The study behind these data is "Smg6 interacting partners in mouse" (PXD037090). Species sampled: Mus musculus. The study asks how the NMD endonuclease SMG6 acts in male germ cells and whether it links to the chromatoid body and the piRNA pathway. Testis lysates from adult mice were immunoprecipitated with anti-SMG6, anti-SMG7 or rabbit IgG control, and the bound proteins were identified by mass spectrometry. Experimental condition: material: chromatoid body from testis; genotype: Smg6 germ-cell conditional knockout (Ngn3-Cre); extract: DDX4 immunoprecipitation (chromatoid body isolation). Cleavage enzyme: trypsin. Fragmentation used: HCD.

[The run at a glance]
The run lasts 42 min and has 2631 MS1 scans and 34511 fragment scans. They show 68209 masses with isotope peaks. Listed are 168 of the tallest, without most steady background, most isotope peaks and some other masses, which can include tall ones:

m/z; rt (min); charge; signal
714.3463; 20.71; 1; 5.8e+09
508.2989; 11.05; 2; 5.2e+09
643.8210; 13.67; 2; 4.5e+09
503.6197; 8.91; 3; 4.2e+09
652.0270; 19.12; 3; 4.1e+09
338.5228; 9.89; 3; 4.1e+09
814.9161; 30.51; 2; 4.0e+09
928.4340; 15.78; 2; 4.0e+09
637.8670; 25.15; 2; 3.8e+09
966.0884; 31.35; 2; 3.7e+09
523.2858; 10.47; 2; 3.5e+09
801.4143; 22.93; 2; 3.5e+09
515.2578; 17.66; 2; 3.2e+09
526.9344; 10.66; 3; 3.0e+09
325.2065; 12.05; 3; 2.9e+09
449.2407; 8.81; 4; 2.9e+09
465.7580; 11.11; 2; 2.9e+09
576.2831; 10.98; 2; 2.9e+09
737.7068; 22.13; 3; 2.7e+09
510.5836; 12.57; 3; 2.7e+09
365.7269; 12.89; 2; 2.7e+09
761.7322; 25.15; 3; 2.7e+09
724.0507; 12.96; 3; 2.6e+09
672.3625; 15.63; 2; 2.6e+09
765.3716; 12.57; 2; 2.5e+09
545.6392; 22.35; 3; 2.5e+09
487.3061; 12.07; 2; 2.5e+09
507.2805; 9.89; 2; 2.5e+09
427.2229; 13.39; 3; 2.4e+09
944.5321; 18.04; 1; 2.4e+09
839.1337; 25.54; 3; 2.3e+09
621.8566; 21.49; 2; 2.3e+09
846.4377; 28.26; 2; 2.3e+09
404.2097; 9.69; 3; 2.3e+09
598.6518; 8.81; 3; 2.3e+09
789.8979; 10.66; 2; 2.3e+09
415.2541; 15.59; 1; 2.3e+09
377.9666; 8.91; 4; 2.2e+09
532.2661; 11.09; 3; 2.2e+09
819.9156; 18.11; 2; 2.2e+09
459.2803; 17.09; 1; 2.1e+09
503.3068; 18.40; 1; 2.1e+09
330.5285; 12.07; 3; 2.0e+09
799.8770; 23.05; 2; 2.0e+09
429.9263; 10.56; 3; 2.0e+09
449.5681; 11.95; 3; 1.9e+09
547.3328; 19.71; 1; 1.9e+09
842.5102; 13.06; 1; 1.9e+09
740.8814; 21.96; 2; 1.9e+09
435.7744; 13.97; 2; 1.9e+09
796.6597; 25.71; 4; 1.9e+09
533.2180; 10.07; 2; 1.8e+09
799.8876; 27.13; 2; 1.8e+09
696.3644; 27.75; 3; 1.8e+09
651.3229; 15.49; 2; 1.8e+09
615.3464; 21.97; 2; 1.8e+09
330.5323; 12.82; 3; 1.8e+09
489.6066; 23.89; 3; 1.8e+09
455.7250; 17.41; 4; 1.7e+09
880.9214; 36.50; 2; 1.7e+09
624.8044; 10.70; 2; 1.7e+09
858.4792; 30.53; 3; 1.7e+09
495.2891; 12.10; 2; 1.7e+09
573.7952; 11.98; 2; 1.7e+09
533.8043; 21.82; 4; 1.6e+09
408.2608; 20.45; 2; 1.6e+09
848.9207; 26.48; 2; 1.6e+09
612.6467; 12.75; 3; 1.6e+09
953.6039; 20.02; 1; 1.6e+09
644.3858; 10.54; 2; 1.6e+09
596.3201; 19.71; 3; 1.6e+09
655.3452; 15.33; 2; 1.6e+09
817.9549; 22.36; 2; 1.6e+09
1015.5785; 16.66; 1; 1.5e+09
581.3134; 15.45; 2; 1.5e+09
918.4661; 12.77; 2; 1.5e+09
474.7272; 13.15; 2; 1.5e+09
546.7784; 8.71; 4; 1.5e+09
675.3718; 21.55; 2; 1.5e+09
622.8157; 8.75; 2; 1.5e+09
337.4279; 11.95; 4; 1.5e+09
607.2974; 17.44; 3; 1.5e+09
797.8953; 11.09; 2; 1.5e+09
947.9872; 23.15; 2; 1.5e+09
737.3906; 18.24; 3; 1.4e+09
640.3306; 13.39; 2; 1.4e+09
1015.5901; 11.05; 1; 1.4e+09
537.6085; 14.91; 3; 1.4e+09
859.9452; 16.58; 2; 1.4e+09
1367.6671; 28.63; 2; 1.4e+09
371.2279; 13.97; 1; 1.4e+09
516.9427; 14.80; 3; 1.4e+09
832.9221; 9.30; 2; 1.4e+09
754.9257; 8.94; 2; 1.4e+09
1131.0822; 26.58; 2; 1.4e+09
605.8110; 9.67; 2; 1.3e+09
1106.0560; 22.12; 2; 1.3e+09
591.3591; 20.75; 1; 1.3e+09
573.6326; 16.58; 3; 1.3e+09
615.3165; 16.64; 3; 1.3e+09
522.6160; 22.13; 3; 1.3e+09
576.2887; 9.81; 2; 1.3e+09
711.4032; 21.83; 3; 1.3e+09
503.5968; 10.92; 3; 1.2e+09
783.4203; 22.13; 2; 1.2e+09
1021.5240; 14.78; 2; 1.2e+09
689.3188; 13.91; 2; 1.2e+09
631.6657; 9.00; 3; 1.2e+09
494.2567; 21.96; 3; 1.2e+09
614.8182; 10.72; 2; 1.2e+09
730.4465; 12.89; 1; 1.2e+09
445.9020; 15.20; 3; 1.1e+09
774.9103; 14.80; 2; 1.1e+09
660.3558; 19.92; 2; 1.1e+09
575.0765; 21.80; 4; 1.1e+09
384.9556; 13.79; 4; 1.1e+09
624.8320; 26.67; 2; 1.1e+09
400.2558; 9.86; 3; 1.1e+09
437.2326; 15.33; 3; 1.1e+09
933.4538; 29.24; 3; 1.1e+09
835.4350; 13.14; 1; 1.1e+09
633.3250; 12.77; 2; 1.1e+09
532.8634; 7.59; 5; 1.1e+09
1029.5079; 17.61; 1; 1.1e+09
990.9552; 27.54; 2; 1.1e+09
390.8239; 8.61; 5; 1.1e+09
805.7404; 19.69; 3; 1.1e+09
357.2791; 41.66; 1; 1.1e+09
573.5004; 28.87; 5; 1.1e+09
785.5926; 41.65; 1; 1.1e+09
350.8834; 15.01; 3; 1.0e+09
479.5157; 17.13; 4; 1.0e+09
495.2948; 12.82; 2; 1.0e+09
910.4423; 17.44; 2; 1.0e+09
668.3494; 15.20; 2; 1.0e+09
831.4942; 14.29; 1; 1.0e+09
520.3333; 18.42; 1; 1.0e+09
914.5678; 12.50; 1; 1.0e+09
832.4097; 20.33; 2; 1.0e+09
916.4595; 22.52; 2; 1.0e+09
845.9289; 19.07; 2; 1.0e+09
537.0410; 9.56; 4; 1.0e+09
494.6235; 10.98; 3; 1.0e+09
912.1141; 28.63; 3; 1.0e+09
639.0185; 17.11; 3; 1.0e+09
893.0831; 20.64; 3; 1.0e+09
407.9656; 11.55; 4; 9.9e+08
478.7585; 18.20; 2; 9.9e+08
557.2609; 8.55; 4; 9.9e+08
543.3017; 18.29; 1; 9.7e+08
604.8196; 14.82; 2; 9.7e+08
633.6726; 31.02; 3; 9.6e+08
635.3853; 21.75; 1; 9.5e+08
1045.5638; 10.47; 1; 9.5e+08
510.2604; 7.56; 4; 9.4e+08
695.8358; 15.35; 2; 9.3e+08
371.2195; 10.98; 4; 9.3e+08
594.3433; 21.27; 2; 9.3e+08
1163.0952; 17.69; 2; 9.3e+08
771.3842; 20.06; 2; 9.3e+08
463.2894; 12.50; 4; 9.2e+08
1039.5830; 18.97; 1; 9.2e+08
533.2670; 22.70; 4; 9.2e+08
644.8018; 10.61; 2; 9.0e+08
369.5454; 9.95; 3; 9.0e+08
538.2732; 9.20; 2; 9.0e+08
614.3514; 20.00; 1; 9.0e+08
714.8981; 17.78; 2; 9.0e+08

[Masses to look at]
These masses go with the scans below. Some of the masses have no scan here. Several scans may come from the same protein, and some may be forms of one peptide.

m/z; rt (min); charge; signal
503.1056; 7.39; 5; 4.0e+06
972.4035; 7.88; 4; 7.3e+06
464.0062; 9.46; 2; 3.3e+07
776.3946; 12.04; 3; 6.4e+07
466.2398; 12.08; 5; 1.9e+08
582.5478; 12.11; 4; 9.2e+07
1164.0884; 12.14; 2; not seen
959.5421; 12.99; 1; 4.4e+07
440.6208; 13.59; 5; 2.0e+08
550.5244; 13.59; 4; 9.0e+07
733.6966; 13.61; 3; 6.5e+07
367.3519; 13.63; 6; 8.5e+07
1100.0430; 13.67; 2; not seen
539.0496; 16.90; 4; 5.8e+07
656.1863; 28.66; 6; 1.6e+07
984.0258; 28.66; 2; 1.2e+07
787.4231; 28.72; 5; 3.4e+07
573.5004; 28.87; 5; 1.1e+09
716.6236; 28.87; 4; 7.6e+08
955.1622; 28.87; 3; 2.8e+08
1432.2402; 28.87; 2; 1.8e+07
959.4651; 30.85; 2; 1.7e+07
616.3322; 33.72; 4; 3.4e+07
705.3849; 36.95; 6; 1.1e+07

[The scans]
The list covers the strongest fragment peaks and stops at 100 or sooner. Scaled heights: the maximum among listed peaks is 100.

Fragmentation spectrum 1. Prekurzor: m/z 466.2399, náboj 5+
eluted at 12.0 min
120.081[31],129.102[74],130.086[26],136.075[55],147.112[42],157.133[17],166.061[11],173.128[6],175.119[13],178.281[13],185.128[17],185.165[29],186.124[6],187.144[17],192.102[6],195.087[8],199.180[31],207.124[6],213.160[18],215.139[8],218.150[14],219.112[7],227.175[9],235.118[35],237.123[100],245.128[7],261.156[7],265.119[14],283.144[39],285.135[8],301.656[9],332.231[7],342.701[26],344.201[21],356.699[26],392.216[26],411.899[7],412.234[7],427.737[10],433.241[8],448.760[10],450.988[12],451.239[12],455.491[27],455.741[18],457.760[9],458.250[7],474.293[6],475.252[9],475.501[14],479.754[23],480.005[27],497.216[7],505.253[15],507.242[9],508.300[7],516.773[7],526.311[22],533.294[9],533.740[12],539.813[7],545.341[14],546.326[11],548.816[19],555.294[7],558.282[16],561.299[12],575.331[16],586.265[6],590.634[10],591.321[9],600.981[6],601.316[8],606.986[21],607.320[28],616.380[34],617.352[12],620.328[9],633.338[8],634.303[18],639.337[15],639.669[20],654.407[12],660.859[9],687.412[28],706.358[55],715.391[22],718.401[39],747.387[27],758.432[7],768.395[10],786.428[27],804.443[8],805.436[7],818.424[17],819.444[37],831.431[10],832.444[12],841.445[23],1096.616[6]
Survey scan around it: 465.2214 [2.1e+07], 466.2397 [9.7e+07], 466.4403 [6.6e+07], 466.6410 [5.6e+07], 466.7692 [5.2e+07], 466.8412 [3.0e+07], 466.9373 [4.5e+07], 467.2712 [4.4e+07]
What each peak is: 120.081 Imm-F, 129.102 y1-H2O+, 130.086 y1-NH3+, 136.075 Imm-Y, 147.112 y1+, 237.123 a2+, 265.119 b2+, 332.231 y3+, 411.899 y12+++, 412.234 y12+++ 13C, 497.216 PHFD internal, 526.311 y5+, 539.813 y11-H2O++, 548.816 y11++, 561.299 y16+++, 606.986 y17+++, 607.320 y17+++ 13C, 617.352 y12++, 639.337 y18+++, 639.669 y18+++ 13C, 654.407 y6+, 660.859 y13++, 832.444 y16-H2O++, 841.445 y16++, 1096.616 y11+
Matches:
1) TYFPHFDVSHGSAQVKGHGKK, probability 99%
From: Alpha globin 1 (Hba-a1, Q91VB8)
Apparently also in the isolation window: VRFATHAAALSVR, charge 3, m/z 466.94; its peaks: 175.119 y1+, 545.341 y5+, 575.331 b5+, 616.380 y6+, 687.412 y7+

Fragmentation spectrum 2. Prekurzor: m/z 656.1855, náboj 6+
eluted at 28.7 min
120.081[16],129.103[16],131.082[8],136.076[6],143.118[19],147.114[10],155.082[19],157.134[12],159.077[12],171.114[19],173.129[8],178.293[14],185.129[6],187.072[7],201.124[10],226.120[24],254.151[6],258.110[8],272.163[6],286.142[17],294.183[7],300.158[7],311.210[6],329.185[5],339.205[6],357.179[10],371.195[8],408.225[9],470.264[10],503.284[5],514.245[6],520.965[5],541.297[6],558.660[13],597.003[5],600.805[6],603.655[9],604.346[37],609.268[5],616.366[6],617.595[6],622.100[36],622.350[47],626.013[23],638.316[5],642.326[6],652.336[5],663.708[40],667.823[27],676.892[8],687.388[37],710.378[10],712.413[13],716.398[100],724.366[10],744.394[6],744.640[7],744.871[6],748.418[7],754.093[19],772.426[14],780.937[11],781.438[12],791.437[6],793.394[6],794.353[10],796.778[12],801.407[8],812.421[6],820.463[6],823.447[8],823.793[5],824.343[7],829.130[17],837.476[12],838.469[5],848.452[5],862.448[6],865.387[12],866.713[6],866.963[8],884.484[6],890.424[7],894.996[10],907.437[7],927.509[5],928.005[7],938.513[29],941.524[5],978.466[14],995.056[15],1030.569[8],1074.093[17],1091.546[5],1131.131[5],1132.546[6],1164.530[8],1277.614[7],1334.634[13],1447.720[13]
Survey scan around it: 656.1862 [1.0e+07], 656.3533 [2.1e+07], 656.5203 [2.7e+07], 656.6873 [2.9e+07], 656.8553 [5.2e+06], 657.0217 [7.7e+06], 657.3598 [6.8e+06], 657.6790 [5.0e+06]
What each peak is: 120.081 Imm-F, 129.103 y1-H2O+, 131.082 SA-CO internal, 143.118 a2+, 147.114 y1+, 155.082 PG internal, 157.134 AL-CO internal, 159.077 SA internal, 171.114 b2+, 173.129 LS-CO internal, 185.129 AL internal, 187.072 AD internal, 201.124 LS internal, 226.120 PGA internal, 254.151 y4++, 258.110 ADA internal, 272.163 ALS internal, 286.142 b3+, 294.183 y2+, 300.158 DAL internal, 329.185 a4+, 339.205 LPGA internal, 357.179 b4+, 371.195 ADAL internal, 408.225 y3+, 470.264 b5+, 520.965 y13+++, 541.297 b6+, 558.660 y14+++, 597.003 y15+++, 604.346 y5+, 626.013 y16+++, 638.316 b7-NH3+, 663.708 y17+++, 667.823 b14++, 676.892 y11++, 687.388 y18+++, 712.413 y12++, 716.398 y19+++, 724.366 b15++, 754.093 y20+++, 772.426 y13-NH3++, 780.937 y13++, 781.438 y13++ 13C, 796.778 y22+++, 801.407 b17++, 829.130 y23+++, 837.476 y14++, 894.996 y15++, 938.513 y16++, 995.056 y17++, 1030.569 y18++, 1074.093 y19++, 1334.634 b14+, 1447.720 b15+
Matches:
1) VADALANAAGHLDDLPGALSALSDLHAHKLRVDPVNFK, probability 99%
From: Alpha globin 1 (Hba-a1, Q91VB8)

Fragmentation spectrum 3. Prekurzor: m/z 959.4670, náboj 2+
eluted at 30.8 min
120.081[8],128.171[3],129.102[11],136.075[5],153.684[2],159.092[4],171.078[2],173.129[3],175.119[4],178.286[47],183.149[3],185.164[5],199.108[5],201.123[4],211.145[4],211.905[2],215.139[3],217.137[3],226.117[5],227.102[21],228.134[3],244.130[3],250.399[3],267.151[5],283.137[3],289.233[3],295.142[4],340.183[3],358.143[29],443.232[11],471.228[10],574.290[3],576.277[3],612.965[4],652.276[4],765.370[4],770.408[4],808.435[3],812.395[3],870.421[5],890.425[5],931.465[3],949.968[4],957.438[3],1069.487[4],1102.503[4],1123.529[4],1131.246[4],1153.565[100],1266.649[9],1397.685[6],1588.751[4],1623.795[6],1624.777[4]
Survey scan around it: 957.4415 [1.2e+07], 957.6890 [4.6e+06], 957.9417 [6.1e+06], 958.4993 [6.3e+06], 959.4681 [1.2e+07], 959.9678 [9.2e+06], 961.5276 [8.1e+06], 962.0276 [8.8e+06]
What each peak is: 120.081 Imm-F, 136.075 Imm-Y, 173.129 SI-CO internal, 175.119 y1+, 183.149 IP-CO internal, 199.108 PE-CO internal, 201.123 SI internal, 211.145 IP internal, 227.102 PE internal, 267.151 a2+, 295.142 b2+, 358.143 PEM internal, 471.228 PEMI internal, 652.276 b5+, 765.370 b6+, 812.395 y14++, 870.421 y7+, 957.438 y8+, 1153.565 y10+, 1266.649 y11+, 1397.685 y12+, 1623.795 y14+
Matches:
1) FFPEMIPVSSIYMNSR, probability 90%
From: Cholesterol transporter ABCA5 (Abca5, Q8K448)

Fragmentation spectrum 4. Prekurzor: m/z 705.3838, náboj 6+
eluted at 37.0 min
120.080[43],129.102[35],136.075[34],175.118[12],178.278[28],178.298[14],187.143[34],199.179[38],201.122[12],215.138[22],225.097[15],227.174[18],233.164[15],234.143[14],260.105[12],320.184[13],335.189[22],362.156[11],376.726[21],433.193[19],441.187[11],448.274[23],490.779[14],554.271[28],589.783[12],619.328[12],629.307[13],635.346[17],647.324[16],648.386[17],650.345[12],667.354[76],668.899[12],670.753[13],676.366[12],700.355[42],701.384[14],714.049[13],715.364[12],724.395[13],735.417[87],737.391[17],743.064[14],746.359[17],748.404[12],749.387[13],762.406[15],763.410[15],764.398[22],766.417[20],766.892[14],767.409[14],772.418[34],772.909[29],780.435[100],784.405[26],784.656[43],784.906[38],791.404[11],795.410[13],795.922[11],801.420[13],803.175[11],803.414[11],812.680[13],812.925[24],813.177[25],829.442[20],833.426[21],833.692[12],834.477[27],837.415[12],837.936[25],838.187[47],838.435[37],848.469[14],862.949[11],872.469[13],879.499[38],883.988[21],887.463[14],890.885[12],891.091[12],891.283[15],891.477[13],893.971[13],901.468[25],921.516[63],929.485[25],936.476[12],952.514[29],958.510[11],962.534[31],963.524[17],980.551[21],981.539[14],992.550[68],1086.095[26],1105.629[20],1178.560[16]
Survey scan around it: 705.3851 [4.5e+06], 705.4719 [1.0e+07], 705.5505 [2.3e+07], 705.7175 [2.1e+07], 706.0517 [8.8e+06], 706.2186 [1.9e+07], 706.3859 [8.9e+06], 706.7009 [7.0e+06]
What each peak is: 120.080 Imm-F, 129.102 y1-H2O+, 187.143 TL-CO internal, 199.179 a2+, 201.122 LS internal, 215.138 TL internal, 225.097 SH internal, 227.174 b2+, 234.143 y2+, 335.189 y3+, 362.156 SHH internal, 433.193 ASHH internal, 441.187 LSHC internal, 448.274 y4+, 490.779 b9++, 554.271 b5+, 635.346 y18+++, 648.386 y6+, 667.354 b6+, 724.395 y21+++, 735.417 y7+, 748.404 y14++, 763.410 b14++, 780.435 b7+, 834.477 y8+, 848.469 y16++, 879.499 b8+, 883.988 y17++, 901.468 y26+++, 921.516 y9+, 952.514 y18++, 962.534 b9-H2O+, 980.551 b9+, 992.550 y10+, 1086.095 y21++, 1105.629 y11+
Matches:
1) LLSHCLLVTLASHHPADFTPAVHASLDKFLASVSTVLTSK, probability 50%
2) LLSHCLLVTLASHHPADFTPAVHASLDKFIASVSTVLTSK, probability 50%
Leucine and isoleucine cannot be told apart here.
From: Alpha globin 1 (Hba-a1, Q91VB8)

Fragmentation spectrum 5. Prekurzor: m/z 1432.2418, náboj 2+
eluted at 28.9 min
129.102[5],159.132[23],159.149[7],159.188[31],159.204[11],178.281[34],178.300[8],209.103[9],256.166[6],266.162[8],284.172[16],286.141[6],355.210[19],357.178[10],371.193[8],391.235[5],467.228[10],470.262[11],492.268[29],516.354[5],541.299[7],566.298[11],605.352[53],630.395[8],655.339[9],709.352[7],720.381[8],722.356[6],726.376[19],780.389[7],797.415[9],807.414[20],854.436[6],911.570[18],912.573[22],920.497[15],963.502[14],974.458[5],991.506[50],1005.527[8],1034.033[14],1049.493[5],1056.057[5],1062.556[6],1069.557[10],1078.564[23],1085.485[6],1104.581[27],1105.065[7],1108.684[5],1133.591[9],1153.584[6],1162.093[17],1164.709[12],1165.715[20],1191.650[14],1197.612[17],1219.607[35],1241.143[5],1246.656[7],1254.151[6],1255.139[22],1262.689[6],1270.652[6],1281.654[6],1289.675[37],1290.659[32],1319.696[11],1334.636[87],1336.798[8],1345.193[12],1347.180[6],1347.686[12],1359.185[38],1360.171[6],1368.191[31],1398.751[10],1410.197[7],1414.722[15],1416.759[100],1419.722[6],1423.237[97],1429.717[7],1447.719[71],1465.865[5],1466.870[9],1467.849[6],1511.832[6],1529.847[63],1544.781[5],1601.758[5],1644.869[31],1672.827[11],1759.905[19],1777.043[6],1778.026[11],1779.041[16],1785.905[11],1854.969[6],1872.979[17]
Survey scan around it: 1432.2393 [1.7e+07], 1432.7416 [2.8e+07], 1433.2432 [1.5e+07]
Relative to scan 2, this peptide measures about 1068.60 Da lighter. The peaks in common include that scan's b3+, b4+, b5+, b6+, b14+ and b15+.
What each peak is: 129.102 y1-H2O+, 209.103 HA internal, 256.166 ALA internal, 266.162 y2-H2O+, 284.172 y2+, 286.141 b3+, 355.210 y3+, 357.178 b4+, 371.193 ADAL internal, 470.262 b5+, 492.268 y4+, 541.299 b6+, 605.352 y5+, 655.339 b7+, 709.352 b8-NH3+, 720.381 y6+, 726.376 b8+, 780.389 b9-NH3+, 797.415 b9+, 807.414 y7+, 854.436 b10+, 920.497 y8+, 963.502 b21-H2O++, 991.506 b11+, 1005.527 y19++, 1034.033 y20++, 1069.557 y21++, 1078.564 y10+, 1104.581 b12+, 1105.065 y22++, 1153.584 y23-NH3++, 1162.093 y23++, 1191.650 y11+, 1197.612 y24++, 1219.607 b13+, 1254.151 y25++, 1255.139 b26++, 1262.689 y12+, 1281.654 b27-H2O++, 1289.675 y26++, 1290.659 b27++, 1319.696 y13+, 1334.636 b14+, 1347.180 y27++, 1347.686 y27++ 13C, 1359.185 b28++, 1398.751 y14-H2O+, 1416.759 y14+, 1419.722 a15+, 1423.237 precursor-H2O++, 1429.717 b15-H2O+, 1447.719 b15+, 1511.832 y15-H2O+, 1529.847 y15+, 1544.781 b16+, 1644.869 y16+, 1672.827 b18+, 1759.905 y17+, 1785.905 b19+
Matches:
1) VADALANAAGHLDDLPGALSALSDLHAHK, probability 99%
From: Alpha globin 1 (Hba-a1, Q91VB8)

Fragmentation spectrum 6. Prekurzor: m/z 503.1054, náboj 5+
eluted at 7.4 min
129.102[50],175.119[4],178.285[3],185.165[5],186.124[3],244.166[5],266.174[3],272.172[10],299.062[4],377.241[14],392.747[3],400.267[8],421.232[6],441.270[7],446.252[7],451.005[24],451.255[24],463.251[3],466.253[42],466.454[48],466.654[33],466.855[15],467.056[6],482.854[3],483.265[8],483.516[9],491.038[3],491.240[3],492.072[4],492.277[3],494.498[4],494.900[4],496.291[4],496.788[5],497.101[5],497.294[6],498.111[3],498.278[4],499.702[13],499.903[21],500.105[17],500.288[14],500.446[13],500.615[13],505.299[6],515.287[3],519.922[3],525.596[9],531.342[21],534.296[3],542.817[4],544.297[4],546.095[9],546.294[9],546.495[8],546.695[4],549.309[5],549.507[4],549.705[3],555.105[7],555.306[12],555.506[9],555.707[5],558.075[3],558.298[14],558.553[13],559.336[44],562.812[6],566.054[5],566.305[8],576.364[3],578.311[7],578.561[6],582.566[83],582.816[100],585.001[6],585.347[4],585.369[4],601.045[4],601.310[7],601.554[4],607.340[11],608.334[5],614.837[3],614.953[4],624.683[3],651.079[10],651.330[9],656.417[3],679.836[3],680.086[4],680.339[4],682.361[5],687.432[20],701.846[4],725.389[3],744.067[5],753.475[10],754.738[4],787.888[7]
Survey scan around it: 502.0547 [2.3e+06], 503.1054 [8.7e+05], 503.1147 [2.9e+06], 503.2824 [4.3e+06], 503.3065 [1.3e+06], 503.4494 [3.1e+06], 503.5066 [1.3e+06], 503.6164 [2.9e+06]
What each peak is: no ion series assigned
Matches: no reliable match

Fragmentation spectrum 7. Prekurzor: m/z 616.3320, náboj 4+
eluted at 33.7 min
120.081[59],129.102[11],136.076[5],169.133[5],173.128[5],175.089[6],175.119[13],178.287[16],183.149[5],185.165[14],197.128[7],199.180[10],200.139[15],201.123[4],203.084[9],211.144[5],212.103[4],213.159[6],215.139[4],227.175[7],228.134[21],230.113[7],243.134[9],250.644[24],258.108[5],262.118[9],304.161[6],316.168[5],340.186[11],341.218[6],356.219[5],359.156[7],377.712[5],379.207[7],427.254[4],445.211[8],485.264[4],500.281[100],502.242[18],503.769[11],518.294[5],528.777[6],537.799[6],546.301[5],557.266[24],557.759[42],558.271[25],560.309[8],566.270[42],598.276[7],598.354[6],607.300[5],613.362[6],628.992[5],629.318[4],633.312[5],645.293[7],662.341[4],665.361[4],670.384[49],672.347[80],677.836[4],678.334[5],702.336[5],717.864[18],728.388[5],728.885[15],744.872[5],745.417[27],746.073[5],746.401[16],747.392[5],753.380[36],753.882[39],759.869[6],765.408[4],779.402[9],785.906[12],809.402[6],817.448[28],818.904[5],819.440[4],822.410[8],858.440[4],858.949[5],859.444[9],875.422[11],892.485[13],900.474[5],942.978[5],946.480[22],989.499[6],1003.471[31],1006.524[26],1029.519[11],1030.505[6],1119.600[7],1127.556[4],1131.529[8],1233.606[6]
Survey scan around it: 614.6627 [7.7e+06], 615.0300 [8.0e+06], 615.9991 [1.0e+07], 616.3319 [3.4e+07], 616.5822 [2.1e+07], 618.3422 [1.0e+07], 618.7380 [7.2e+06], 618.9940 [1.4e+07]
What each peak is: 120.081 Imm-F, 175.119 y1+, 185.165 LV-CO internal, 199.180 IL-CO internal, 200.139 a2+, 213.159 LV internal, 215.139 EI-CO internal, 227.175 IL internal, 228.134 b2+, 243.134 EI internal, 258.108 GAE internal, 262.118 FN internal, 304.161 y2+, 341.218 NIL internal, 485.264 b4+, 502.242 y9++, 503.769 b8++, 518.294 KEIF internal, 546.301 y4+, 557.266 y10-H2O++, 557.759 y10-NH3++, 560.309 b9++, 566.270 y10++, 598.354 b5+, 607.300 y11-NH3++, 672.347 y12++, 728.388 b6-NH3+, 728.885 y13++, 745.417 b6+, 785.906 y14++, 859.444 y15++, 875.422 y7+, 892.485 b7+, 989.499 b8-NH3+, 1003.471 y9+, 1006.524 b8+, 1119.600 b9+, 1131.529 y10+
Matches:
1) NLKEIFFNILVQGAEEANKER, probability 99%
From: Protein OS-9 (Os9, Q8K2C7)

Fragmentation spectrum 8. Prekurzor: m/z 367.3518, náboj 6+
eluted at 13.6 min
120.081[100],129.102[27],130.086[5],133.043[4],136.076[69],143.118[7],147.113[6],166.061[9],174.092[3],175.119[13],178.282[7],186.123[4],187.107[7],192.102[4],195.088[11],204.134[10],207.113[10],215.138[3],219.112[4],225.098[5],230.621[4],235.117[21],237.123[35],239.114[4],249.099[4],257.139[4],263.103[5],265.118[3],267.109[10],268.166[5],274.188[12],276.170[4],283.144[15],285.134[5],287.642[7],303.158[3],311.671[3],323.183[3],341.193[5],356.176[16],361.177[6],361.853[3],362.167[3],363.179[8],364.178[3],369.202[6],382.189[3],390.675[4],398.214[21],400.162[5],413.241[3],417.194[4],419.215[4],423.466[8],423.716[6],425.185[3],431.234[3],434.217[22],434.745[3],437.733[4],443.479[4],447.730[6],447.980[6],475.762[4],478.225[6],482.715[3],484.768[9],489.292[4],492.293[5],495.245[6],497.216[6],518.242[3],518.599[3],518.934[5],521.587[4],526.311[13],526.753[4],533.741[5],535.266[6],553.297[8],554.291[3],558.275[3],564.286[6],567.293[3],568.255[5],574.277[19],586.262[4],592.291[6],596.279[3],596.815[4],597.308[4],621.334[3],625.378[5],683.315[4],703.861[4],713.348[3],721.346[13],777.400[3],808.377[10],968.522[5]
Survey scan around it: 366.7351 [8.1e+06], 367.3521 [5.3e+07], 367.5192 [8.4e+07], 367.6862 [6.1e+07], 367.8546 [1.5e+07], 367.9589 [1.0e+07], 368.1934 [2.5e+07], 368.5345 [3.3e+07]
Compared with scan 1, the neutral mass is about 128.10 Da lighter. Shared peaks include scan 1's b2+ and y1+. Shifted by that mass, divided by the ion's charge: scan 1's y3+ to 204.134 (y2+ here), y5+ to 398.214 (y4+ here), y6+ to 526.311 (y5+ here), y11+ to 968.522 (y10+ here), y11++ to 484.768 (y10++ here).
What each peak is: 120.081 Imm-F, 129.102 y1-H2O+, 130.086 y1-NH3+, 136.076 Imm-Y, 147.113 y1+, 186.123 y2-H2O+, 187.107 y2-NH3+, 195.088 HG internal, 204.134 y2+, 225.098 SH internal, 235.117 PH internal, 237.123 a2+, 257.139 HF-CO internal, 263.103 FD internal, 265.118 b2+, 285.134 HF internal, 323.183 y3-H2O+, 341.193 y3+, 369.202 y11+++, 382.189 FPH internal, 398.214 y4+, 400.162 HFD internal, 431.234 y13+++, 475.762 y10-H2O++, 484.768 y10++, 497.216 PHFD internal, 518.599 y15+++, 518.934 y15+++ 13C, 526.311 y5+, 553.297 y11++, 564.286 y16+++, 596.815 y12++, 625.378 y6+, 683.315 PHFDVS internal, 703.861 y14++, 777.400 y15++, 968.522 y10+
Matches:
1) TYFPHFDVSHGSAQVKGHGK, probability 99%
From: Alpha globin 1 (Hba-a1, Q91VB8)

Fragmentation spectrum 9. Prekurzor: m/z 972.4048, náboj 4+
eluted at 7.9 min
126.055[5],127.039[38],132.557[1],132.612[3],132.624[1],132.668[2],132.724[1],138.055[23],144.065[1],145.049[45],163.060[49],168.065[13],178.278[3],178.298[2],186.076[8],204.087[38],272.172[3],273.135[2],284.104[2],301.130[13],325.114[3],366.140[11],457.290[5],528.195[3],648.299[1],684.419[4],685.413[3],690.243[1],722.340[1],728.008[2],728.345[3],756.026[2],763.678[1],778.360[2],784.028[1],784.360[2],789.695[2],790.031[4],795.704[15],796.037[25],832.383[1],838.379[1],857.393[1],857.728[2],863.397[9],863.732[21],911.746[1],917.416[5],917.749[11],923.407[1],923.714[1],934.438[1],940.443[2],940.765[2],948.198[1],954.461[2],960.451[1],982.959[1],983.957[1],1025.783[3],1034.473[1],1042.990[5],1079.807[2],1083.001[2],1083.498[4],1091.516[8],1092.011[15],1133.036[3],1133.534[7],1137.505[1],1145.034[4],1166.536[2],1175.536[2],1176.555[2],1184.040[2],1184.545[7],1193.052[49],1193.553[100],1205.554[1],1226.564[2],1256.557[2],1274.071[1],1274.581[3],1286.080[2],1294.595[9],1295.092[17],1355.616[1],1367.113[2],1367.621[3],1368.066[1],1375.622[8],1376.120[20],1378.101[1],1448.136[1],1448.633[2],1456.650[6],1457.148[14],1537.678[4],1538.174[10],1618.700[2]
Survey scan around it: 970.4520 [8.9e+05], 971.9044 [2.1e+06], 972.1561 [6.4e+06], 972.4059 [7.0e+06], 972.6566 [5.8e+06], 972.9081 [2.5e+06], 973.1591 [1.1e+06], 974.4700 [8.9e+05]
What each peak is: 138.055 HexNAc fragment, 144.065 HexNAc fragment, 168.065 HexNAc-2H2O, 186.076 HexNAc-H2O, 204.087 HexNAc, 272.172 y2+, 273.135 a2+, 301.130 b2+, 366.140 HexHexNAc, 457.290 y4+, 528.195 Hex2HexNAc, 684.419 y6+, 728.008 Y0+++, 728.345 Y0+++ 13C, 795.704 Y1+++, 796.037 Y1+++ 13C, 863.397 Y2+++, 863.732 Y2+++ 13C, 917.416 Y3+++, 917.749 Y3+++ 13C, 1091.516 Y0++, 1092.011 Y0++ 13C, 1193.052 Y1++, 1193.553 Y1++ 13C, 1205.554 b11-H2O+, 1294.595 Y2++, 1295.092 Y2++ 13C, 1375.622 Y3++, 1376.120 Y3++ 13C, 1456.650 Y4++, 1457.148 Y4++ 13C, 1537.678 Y5++, 1538.174 Y5++ 13C
Matches:
1) YHSQTYGN[+1702.5813]GSKC[+57.0215]DLNGKPR isolated at M+2, probability 90%
From: Protein OS-9 (Os9, Q8K2C7)

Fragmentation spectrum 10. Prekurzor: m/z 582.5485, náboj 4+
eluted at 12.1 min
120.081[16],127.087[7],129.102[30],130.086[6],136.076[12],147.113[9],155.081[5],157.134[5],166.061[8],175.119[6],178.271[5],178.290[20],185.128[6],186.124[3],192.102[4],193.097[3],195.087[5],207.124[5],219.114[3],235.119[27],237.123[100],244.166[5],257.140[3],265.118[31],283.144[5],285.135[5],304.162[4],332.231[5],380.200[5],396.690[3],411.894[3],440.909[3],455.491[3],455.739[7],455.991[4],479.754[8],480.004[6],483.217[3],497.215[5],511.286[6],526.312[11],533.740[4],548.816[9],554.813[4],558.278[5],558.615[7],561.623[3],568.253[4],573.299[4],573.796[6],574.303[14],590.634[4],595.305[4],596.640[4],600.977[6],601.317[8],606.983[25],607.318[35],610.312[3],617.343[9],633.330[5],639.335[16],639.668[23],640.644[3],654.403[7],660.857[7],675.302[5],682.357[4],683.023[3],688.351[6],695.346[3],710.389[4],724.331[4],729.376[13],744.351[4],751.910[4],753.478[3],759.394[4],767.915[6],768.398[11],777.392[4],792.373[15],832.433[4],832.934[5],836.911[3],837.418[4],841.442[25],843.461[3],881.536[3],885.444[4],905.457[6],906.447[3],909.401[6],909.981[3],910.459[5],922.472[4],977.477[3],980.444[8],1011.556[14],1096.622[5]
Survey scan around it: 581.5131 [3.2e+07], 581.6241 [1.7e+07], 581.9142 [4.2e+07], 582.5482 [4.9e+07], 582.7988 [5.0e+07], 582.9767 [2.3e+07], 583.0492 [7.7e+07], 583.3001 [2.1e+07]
The same neutral mass as scan 1, at another charge and at about the same time. Recurring here: that scan's y11+, y11++, y12++, y12+++, y13++, y16++, y17+++ and y18+++.
What each peak is: 120.081 Imm-F, 129.102 y1-H2O+, 130.086 y1-NH3+, 136.076 Imm-Y, 147.113 y1+, 186.124 KG internal, 195.087 HG internal, 207.124 PH-CO internal, 235.119 PH internal, 237.123 a2+, 257.140 HF-CO internal, 265.118 b2+, 285.135 HF internal, 332.231 y3+, 411.894 y12+++, 440.909 y13+++, 479.754 y18++++, 480.004 y18++++ 13C, 497.215 PHFD internal, 526.312 y5+, 548.816 y11++, 606.983 y17+++, 607.318 y17+++ 13C, 617.343 y12++, 639.335 y18+++, 639.668 y18+++ 13C, 654.403 y6+, 660.857 y13++, 688.351 y19+++, 710.389 y14++, 753.478 y7+, 759.394 y15-NH3++, 767.915 y15++, 832.433 y16-H2O++, 832.934 y16-NH3++, 841.442 y16++, 881.536 y8+, 909.981 y17++, 1096.622 y11+
Matches:
1) TYFPHFDVSHGSAQVKGHGKK, probability 99%
From: Alpha globin 1 (Hba-a1, Q91VB8)

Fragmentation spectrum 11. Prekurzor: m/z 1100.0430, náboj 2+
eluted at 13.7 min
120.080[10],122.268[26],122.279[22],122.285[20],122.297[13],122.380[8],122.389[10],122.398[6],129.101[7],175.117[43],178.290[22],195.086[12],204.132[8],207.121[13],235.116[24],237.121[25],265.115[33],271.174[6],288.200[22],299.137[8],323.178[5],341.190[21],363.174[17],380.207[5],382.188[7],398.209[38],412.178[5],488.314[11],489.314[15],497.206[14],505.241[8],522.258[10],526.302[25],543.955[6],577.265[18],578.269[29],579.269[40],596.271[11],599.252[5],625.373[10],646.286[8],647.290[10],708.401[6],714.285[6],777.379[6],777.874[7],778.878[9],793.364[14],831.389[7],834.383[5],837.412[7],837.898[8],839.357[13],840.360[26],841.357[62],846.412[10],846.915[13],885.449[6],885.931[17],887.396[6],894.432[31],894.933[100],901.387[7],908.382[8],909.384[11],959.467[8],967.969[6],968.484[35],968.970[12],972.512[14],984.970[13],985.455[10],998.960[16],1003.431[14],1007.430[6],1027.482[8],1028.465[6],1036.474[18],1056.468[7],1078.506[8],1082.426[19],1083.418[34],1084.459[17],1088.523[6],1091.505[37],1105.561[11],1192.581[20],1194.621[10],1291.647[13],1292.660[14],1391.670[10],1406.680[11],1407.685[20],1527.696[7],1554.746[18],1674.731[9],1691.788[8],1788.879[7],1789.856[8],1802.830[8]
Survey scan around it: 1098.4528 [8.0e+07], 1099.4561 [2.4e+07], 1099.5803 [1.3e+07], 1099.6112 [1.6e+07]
Same neutral mass as scan 8, at another charge and at about the same time. Recurring here: scan 8's b2+, y2+, y3+, y4+, y5+ and y6+.
What each peak is: 120.080 Imm-F, 129.101 y1-H2O+, 204.132 y2+, 237.121 a2+, 265.115 b2+, 323.178 y3-H2O+, 341.190 y3+, 398.209 y4+, 412.178 b3+, 526.302 y5+, 625.373 y6+, 646.286 b5+, 777.379 y15++, 777.874 y15++ 13C, 793.364 b6+, 837.412 y16-NH3++, 885.449 y17-H2O++, 885.931 y17-NH3++, 894.432 y17++, 908.382 b7+, 959.467 y18-NH3++, 967.969 y18++, 1091.505 precursor-NH3++, 1105.561 y11+, 1406.680 y14+
Matches:
1) TYFPHFDVSHGSAQVKGHGK, probability 90%
From: Alpha globin 1 (Hba-a1, Q91VB8)

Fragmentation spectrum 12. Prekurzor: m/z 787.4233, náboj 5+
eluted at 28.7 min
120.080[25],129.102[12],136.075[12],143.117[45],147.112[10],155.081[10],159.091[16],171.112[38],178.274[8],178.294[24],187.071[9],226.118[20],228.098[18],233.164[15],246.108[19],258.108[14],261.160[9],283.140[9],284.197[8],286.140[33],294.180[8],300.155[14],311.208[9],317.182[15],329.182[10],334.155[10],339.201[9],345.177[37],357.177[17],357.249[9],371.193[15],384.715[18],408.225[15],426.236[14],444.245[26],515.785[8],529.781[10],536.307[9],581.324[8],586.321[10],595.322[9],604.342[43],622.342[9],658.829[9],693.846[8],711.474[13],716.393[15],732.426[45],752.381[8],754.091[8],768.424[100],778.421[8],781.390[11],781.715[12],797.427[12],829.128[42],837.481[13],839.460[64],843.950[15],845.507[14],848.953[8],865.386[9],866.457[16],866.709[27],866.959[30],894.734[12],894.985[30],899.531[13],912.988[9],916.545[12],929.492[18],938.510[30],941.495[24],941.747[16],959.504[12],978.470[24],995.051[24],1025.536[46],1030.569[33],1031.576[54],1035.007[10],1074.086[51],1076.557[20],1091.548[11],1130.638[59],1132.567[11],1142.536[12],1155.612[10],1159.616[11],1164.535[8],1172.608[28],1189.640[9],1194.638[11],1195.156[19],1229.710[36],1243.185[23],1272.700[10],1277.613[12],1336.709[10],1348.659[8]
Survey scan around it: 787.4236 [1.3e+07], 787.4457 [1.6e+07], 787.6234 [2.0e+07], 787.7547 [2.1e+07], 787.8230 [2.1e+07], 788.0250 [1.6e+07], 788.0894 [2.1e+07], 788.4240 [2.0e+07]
What each peak is: 120.080 Imm-F, 129.102 y1-H2O+, 143.117 a2+, 147.112 y1+, 171.112 b2+, 226.118 PGA internal, 258.108 ADA internal, 286.140 b3+, 294.180 y2+, 300.155 DAL internal, 329.182 a4+, 339.201 LPGA internal, 357.177 b4+, 371.193 ADAL internal, 408.225 y3+, 426.236 PGALS internal, 604.342 y5+, 716.393 y19+++, 754.091 y20+++, 829.128 y23+++, 837.481 y14++, 894.985 y15++, 938.510 y16++, 995.051 y17++, 1030.569 y18++, 1074.086 y19++, 1130.638 y20++, 1243.185 y23++
Matches:
1) VADALANAAGHLDDLPGALSALSDLHAHKLRVDPVNFK isolated at M+1, probability 90%
From: Alpha globin 1 (Hba-a1, Q91VB8)

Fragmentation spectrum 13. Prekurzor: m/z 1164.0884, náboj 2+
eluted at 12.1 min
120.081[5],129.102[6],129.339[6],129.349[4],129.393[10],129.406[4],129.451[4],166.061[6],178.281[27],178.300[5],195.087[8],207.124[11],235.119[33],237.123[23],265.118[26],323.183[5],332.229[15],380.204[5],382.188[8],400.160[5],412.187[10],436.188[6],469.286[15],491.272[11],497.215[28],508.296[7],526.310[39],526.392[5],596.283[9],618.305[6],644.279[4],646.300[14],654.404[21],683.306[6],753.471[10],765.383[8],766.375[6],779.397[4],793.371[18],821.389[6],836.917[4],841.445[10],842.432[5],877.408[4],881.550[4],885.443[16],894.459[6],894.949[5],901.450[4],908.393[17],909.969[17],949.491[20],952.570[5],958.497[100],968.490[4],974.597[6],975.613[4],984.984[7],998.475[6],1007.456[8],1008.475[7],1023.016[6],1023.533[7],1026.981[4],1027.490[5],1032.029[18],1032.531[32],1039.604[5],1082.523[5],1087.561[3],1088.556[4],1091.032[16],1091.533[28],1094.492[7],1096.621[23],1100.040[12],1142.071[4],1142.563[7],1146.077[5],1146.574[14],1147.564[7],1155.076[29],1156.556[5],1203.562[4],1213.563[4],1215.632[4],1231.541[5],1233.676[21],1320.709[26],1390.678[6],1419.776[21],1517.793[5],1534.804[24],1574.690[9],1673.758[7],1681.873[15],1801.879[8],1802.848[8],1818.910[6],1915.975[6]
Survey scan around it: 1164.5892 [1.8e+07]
The same neutral mass as scan 1, in a different charge state and at about the same time. The peaks in common include that scan's b2+, y3+, y5+, y6+, y11+ and y16++.
What each peak is: 120.081 Imm-F, 129.102 y1-H2O+, 195.087 HG internal, 207.124 PH-CO internal, 235.119 PH internal, 237.123 a2+, 265.118 b2+, 323.183 KGH internal, 332.229 y3+, 380.204 KGHG internal, 382.188 FPH internal, 400.160 HFD internal, 412.187 b3+, 469.286 y4+, 497.215 PHFD internal, 526.310 y5+, 596.283 PHFDV internal, 618.305 a5+, 646.300 b5+, 654.404 y6+, 753.471 y7+, 793.371 b6+, 841.445 y16++, 908.393 b7+, 909.969 y17++, 949.491 y18-H2O++, 952.570 y9+, 958.497 y18++, 998.475 b18++, 1007.456 b8+, 1023.016 y19-H2O++, 1026.981 b19++, 1027.490 b19++ 13C, 1032.029 y19++, 1032.531 y19++ 13C, 1039.604 y10+, 1082.523 b20-NH3++, 1091.032 b20++, 1091.533 b20++ 13C, 1094.492 b9+, 1096.621 y11+, 1155.076 precursor-H2O++, 1203.562 a10+, 1231.541 b10+, 1233.676 y12+, 1320.709 y13+, 1419.776 y14+, 1517.793 y15-NH3+, 1534.804 y15+, 1574.690 b14+, 1673.758 b15+, 1681.873 y16+, 1801.879 b16+, 1818.910 y17+, 1915.975 y18+
Matches:
1) TYFPHFDVSHGSAQVKGHGKK, probability 99%
From: Alpha globin 1 (Hba-a1, Q91VB8)

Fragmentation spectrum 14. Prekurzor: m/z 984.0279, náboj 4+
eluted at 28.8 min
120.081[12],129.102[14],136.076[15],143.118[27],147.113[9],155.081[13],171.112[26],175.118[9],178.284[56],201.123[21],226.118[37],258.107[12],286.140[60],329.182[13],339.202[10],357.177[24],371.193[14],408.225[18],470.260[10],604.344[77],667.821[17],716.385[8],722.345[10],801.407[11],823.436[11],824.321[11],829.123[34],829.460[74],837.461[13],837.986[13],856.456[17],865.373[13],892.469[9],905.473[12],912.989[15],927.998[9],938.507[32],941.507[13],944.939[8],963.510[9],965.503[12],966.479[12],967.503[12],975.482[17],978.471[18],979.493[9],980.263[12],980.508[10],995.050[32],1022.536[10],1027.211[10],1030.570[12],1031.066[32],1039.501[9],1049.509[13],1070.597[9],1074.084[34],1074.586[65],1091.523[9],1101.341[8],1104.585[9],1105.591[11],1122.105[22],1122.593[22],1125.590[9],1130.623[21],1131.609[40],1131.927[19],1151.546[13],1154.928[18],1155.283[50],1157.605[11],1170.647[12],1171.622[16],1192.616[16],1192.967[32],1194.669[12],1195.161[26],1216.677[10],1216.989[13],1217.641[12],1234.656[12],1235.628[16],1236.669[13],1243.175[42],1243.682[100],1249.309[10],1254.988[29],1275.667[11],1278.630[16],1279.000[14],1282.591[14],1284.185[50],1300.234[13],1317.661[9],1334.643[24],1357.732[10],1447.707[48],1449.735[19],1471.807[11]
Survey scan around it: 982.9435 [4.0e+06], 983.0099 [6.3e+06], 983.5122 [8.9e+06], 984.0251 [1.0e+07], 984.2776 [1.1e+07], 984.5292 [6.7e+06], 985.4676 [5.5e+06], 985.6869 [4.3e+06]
What each peak is: 120.081 Imm-F, 129.102 y1-H2O+, 143.118 a2+, 147.113 y1+, 171.112 b2+, 226.118 PGA internal, 258.107 ADA internal, 286.140 b3+, 329.182 a4+, 339.202 LPGA internal, 357.177 b4+, 371.193 ADAL internal, 408.225 y3+, 470.260 b5+, 604.344 y5+, 667.821 b14++, 716.385 y19+++, 801.407 b17++, 829.123 y23+++, 829.460 y23+++ 13C, 938.507 y16++, 995.050 y17++, 1030.570 y18++, 1031.066 y18++ 13C, 1070.597 y9-NH3+, 1074.084 y19++, 1074.586 y19++ 13C, 1104.585 b12+, 1105.591 b12+ 13C, 1122.105 y20-NH3++, 1130.623 y20++, 1154.928 y33+++, 1194.669 y22++, 1195.161 y22++ 13C, 1234.656 y23-NH3++, 1243.175 y23++, 1243.682 y23++ 13C, 1334.643 b14+, 1447.707 b15+
Matches:
1) VADALANAAGHLDDLPGALSALSDLHAHKLRVDPVNFK isolated at M+1, probability 90%
From: Alpha globin 1 (Hba-a1, Q91VB8)

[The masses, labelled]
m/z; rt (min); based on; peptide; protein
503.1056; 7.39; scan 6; unlabelled; -
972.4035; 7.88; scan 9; YHSQTYGN[+1702.5813]GSKC[+57.0215]DLNGKPR isolated at M+2; Os9
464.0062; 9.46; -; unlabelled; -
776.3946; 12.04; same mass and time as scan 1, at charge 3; TYFPHFDVSHGSAQVKGHGKK; Hba-a1
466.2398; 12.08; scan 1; TYFPHFDVSHGSAQVKGHGKK; Hba-a1
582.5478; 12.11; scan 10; TYFPHFDVSHGSAQVKGHGKK; Hba-a1
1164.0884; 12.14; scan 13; TYFPHFDVSHGSAQVKGHGKK; Hba-a1
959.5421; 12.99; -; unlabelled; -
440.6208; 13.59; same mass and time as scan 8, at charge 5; TYFPHFDVSHGSAQVKGHGK; Hba-a1
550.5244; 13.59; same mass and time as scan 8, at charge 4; TYFPHFDVSHGSAQVKGHGK; Hba-a1
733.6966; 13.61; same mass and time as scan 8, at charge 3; TYFPHFDVSHGSAQVKGHGK; Hba-a1
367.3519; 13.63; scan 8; TYFPHFDVSHGSAQVKGHGK; Hba-a1
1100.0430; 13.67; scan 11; TYFPHFDVSHGSAQVKGHGK; Hba-a1
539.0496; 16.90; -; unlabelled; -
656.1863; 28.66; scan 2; VADALANAAGHLDDLPGALSALSDLHAHKLRVDPVNFK; Hba-a1
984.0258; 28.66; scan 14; VADALANAAGHLDDLPGALSALSDLHAHKLRVDPVNFK isolated at M+1; Hba-a1
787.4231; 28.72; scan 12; VADALANAAGHLDDLPGALSALSDLHAHKLRVDPVNFK isolated at M+1; Hba-a1
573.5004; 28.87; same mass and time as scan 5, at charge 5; VADALANAAGHLDDLPGALSALSDLHAHK; Hba-a1
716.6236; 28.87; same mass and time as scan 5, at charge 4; VADALANAAGHLDDLPGALSALSDLHAHK; Hba-a1
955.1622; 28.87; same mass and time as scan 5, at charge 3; VADALANAAGHLDDLPGALSALSDLHAHK; Hba-a1
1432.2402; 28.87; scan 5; VADALANAAGHLDDLPGALSALSDLHAHK; Hba-a1
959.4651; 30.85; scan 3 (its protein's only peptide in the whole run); FFPEMIPVSSIYMNSR; Abca5 (rests on one peptide)
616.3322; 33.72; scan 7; NLKEIFFNILVQGAEEANKER; Os9
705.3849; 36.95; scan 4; LLSHCLLVTLASHHPADFTPAVHASLDKFLASVSTVLTSK (I or L uncertain); Hba-a1

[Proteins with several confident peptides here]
- Scans 1, 2, 4, 5, 8, 10, 11, 12, 13 and 14: 5 peptides of Alpha globin 1 (Hba-a1, Q91VB8). These scans cover residues 42-140 of its 142 residues.
- Scans 7 and 9: 2 peptides of Protein OS-9 (Os9, Q8K2C7). These scans cover residues 170-188 and 622-642 of its 672 residues.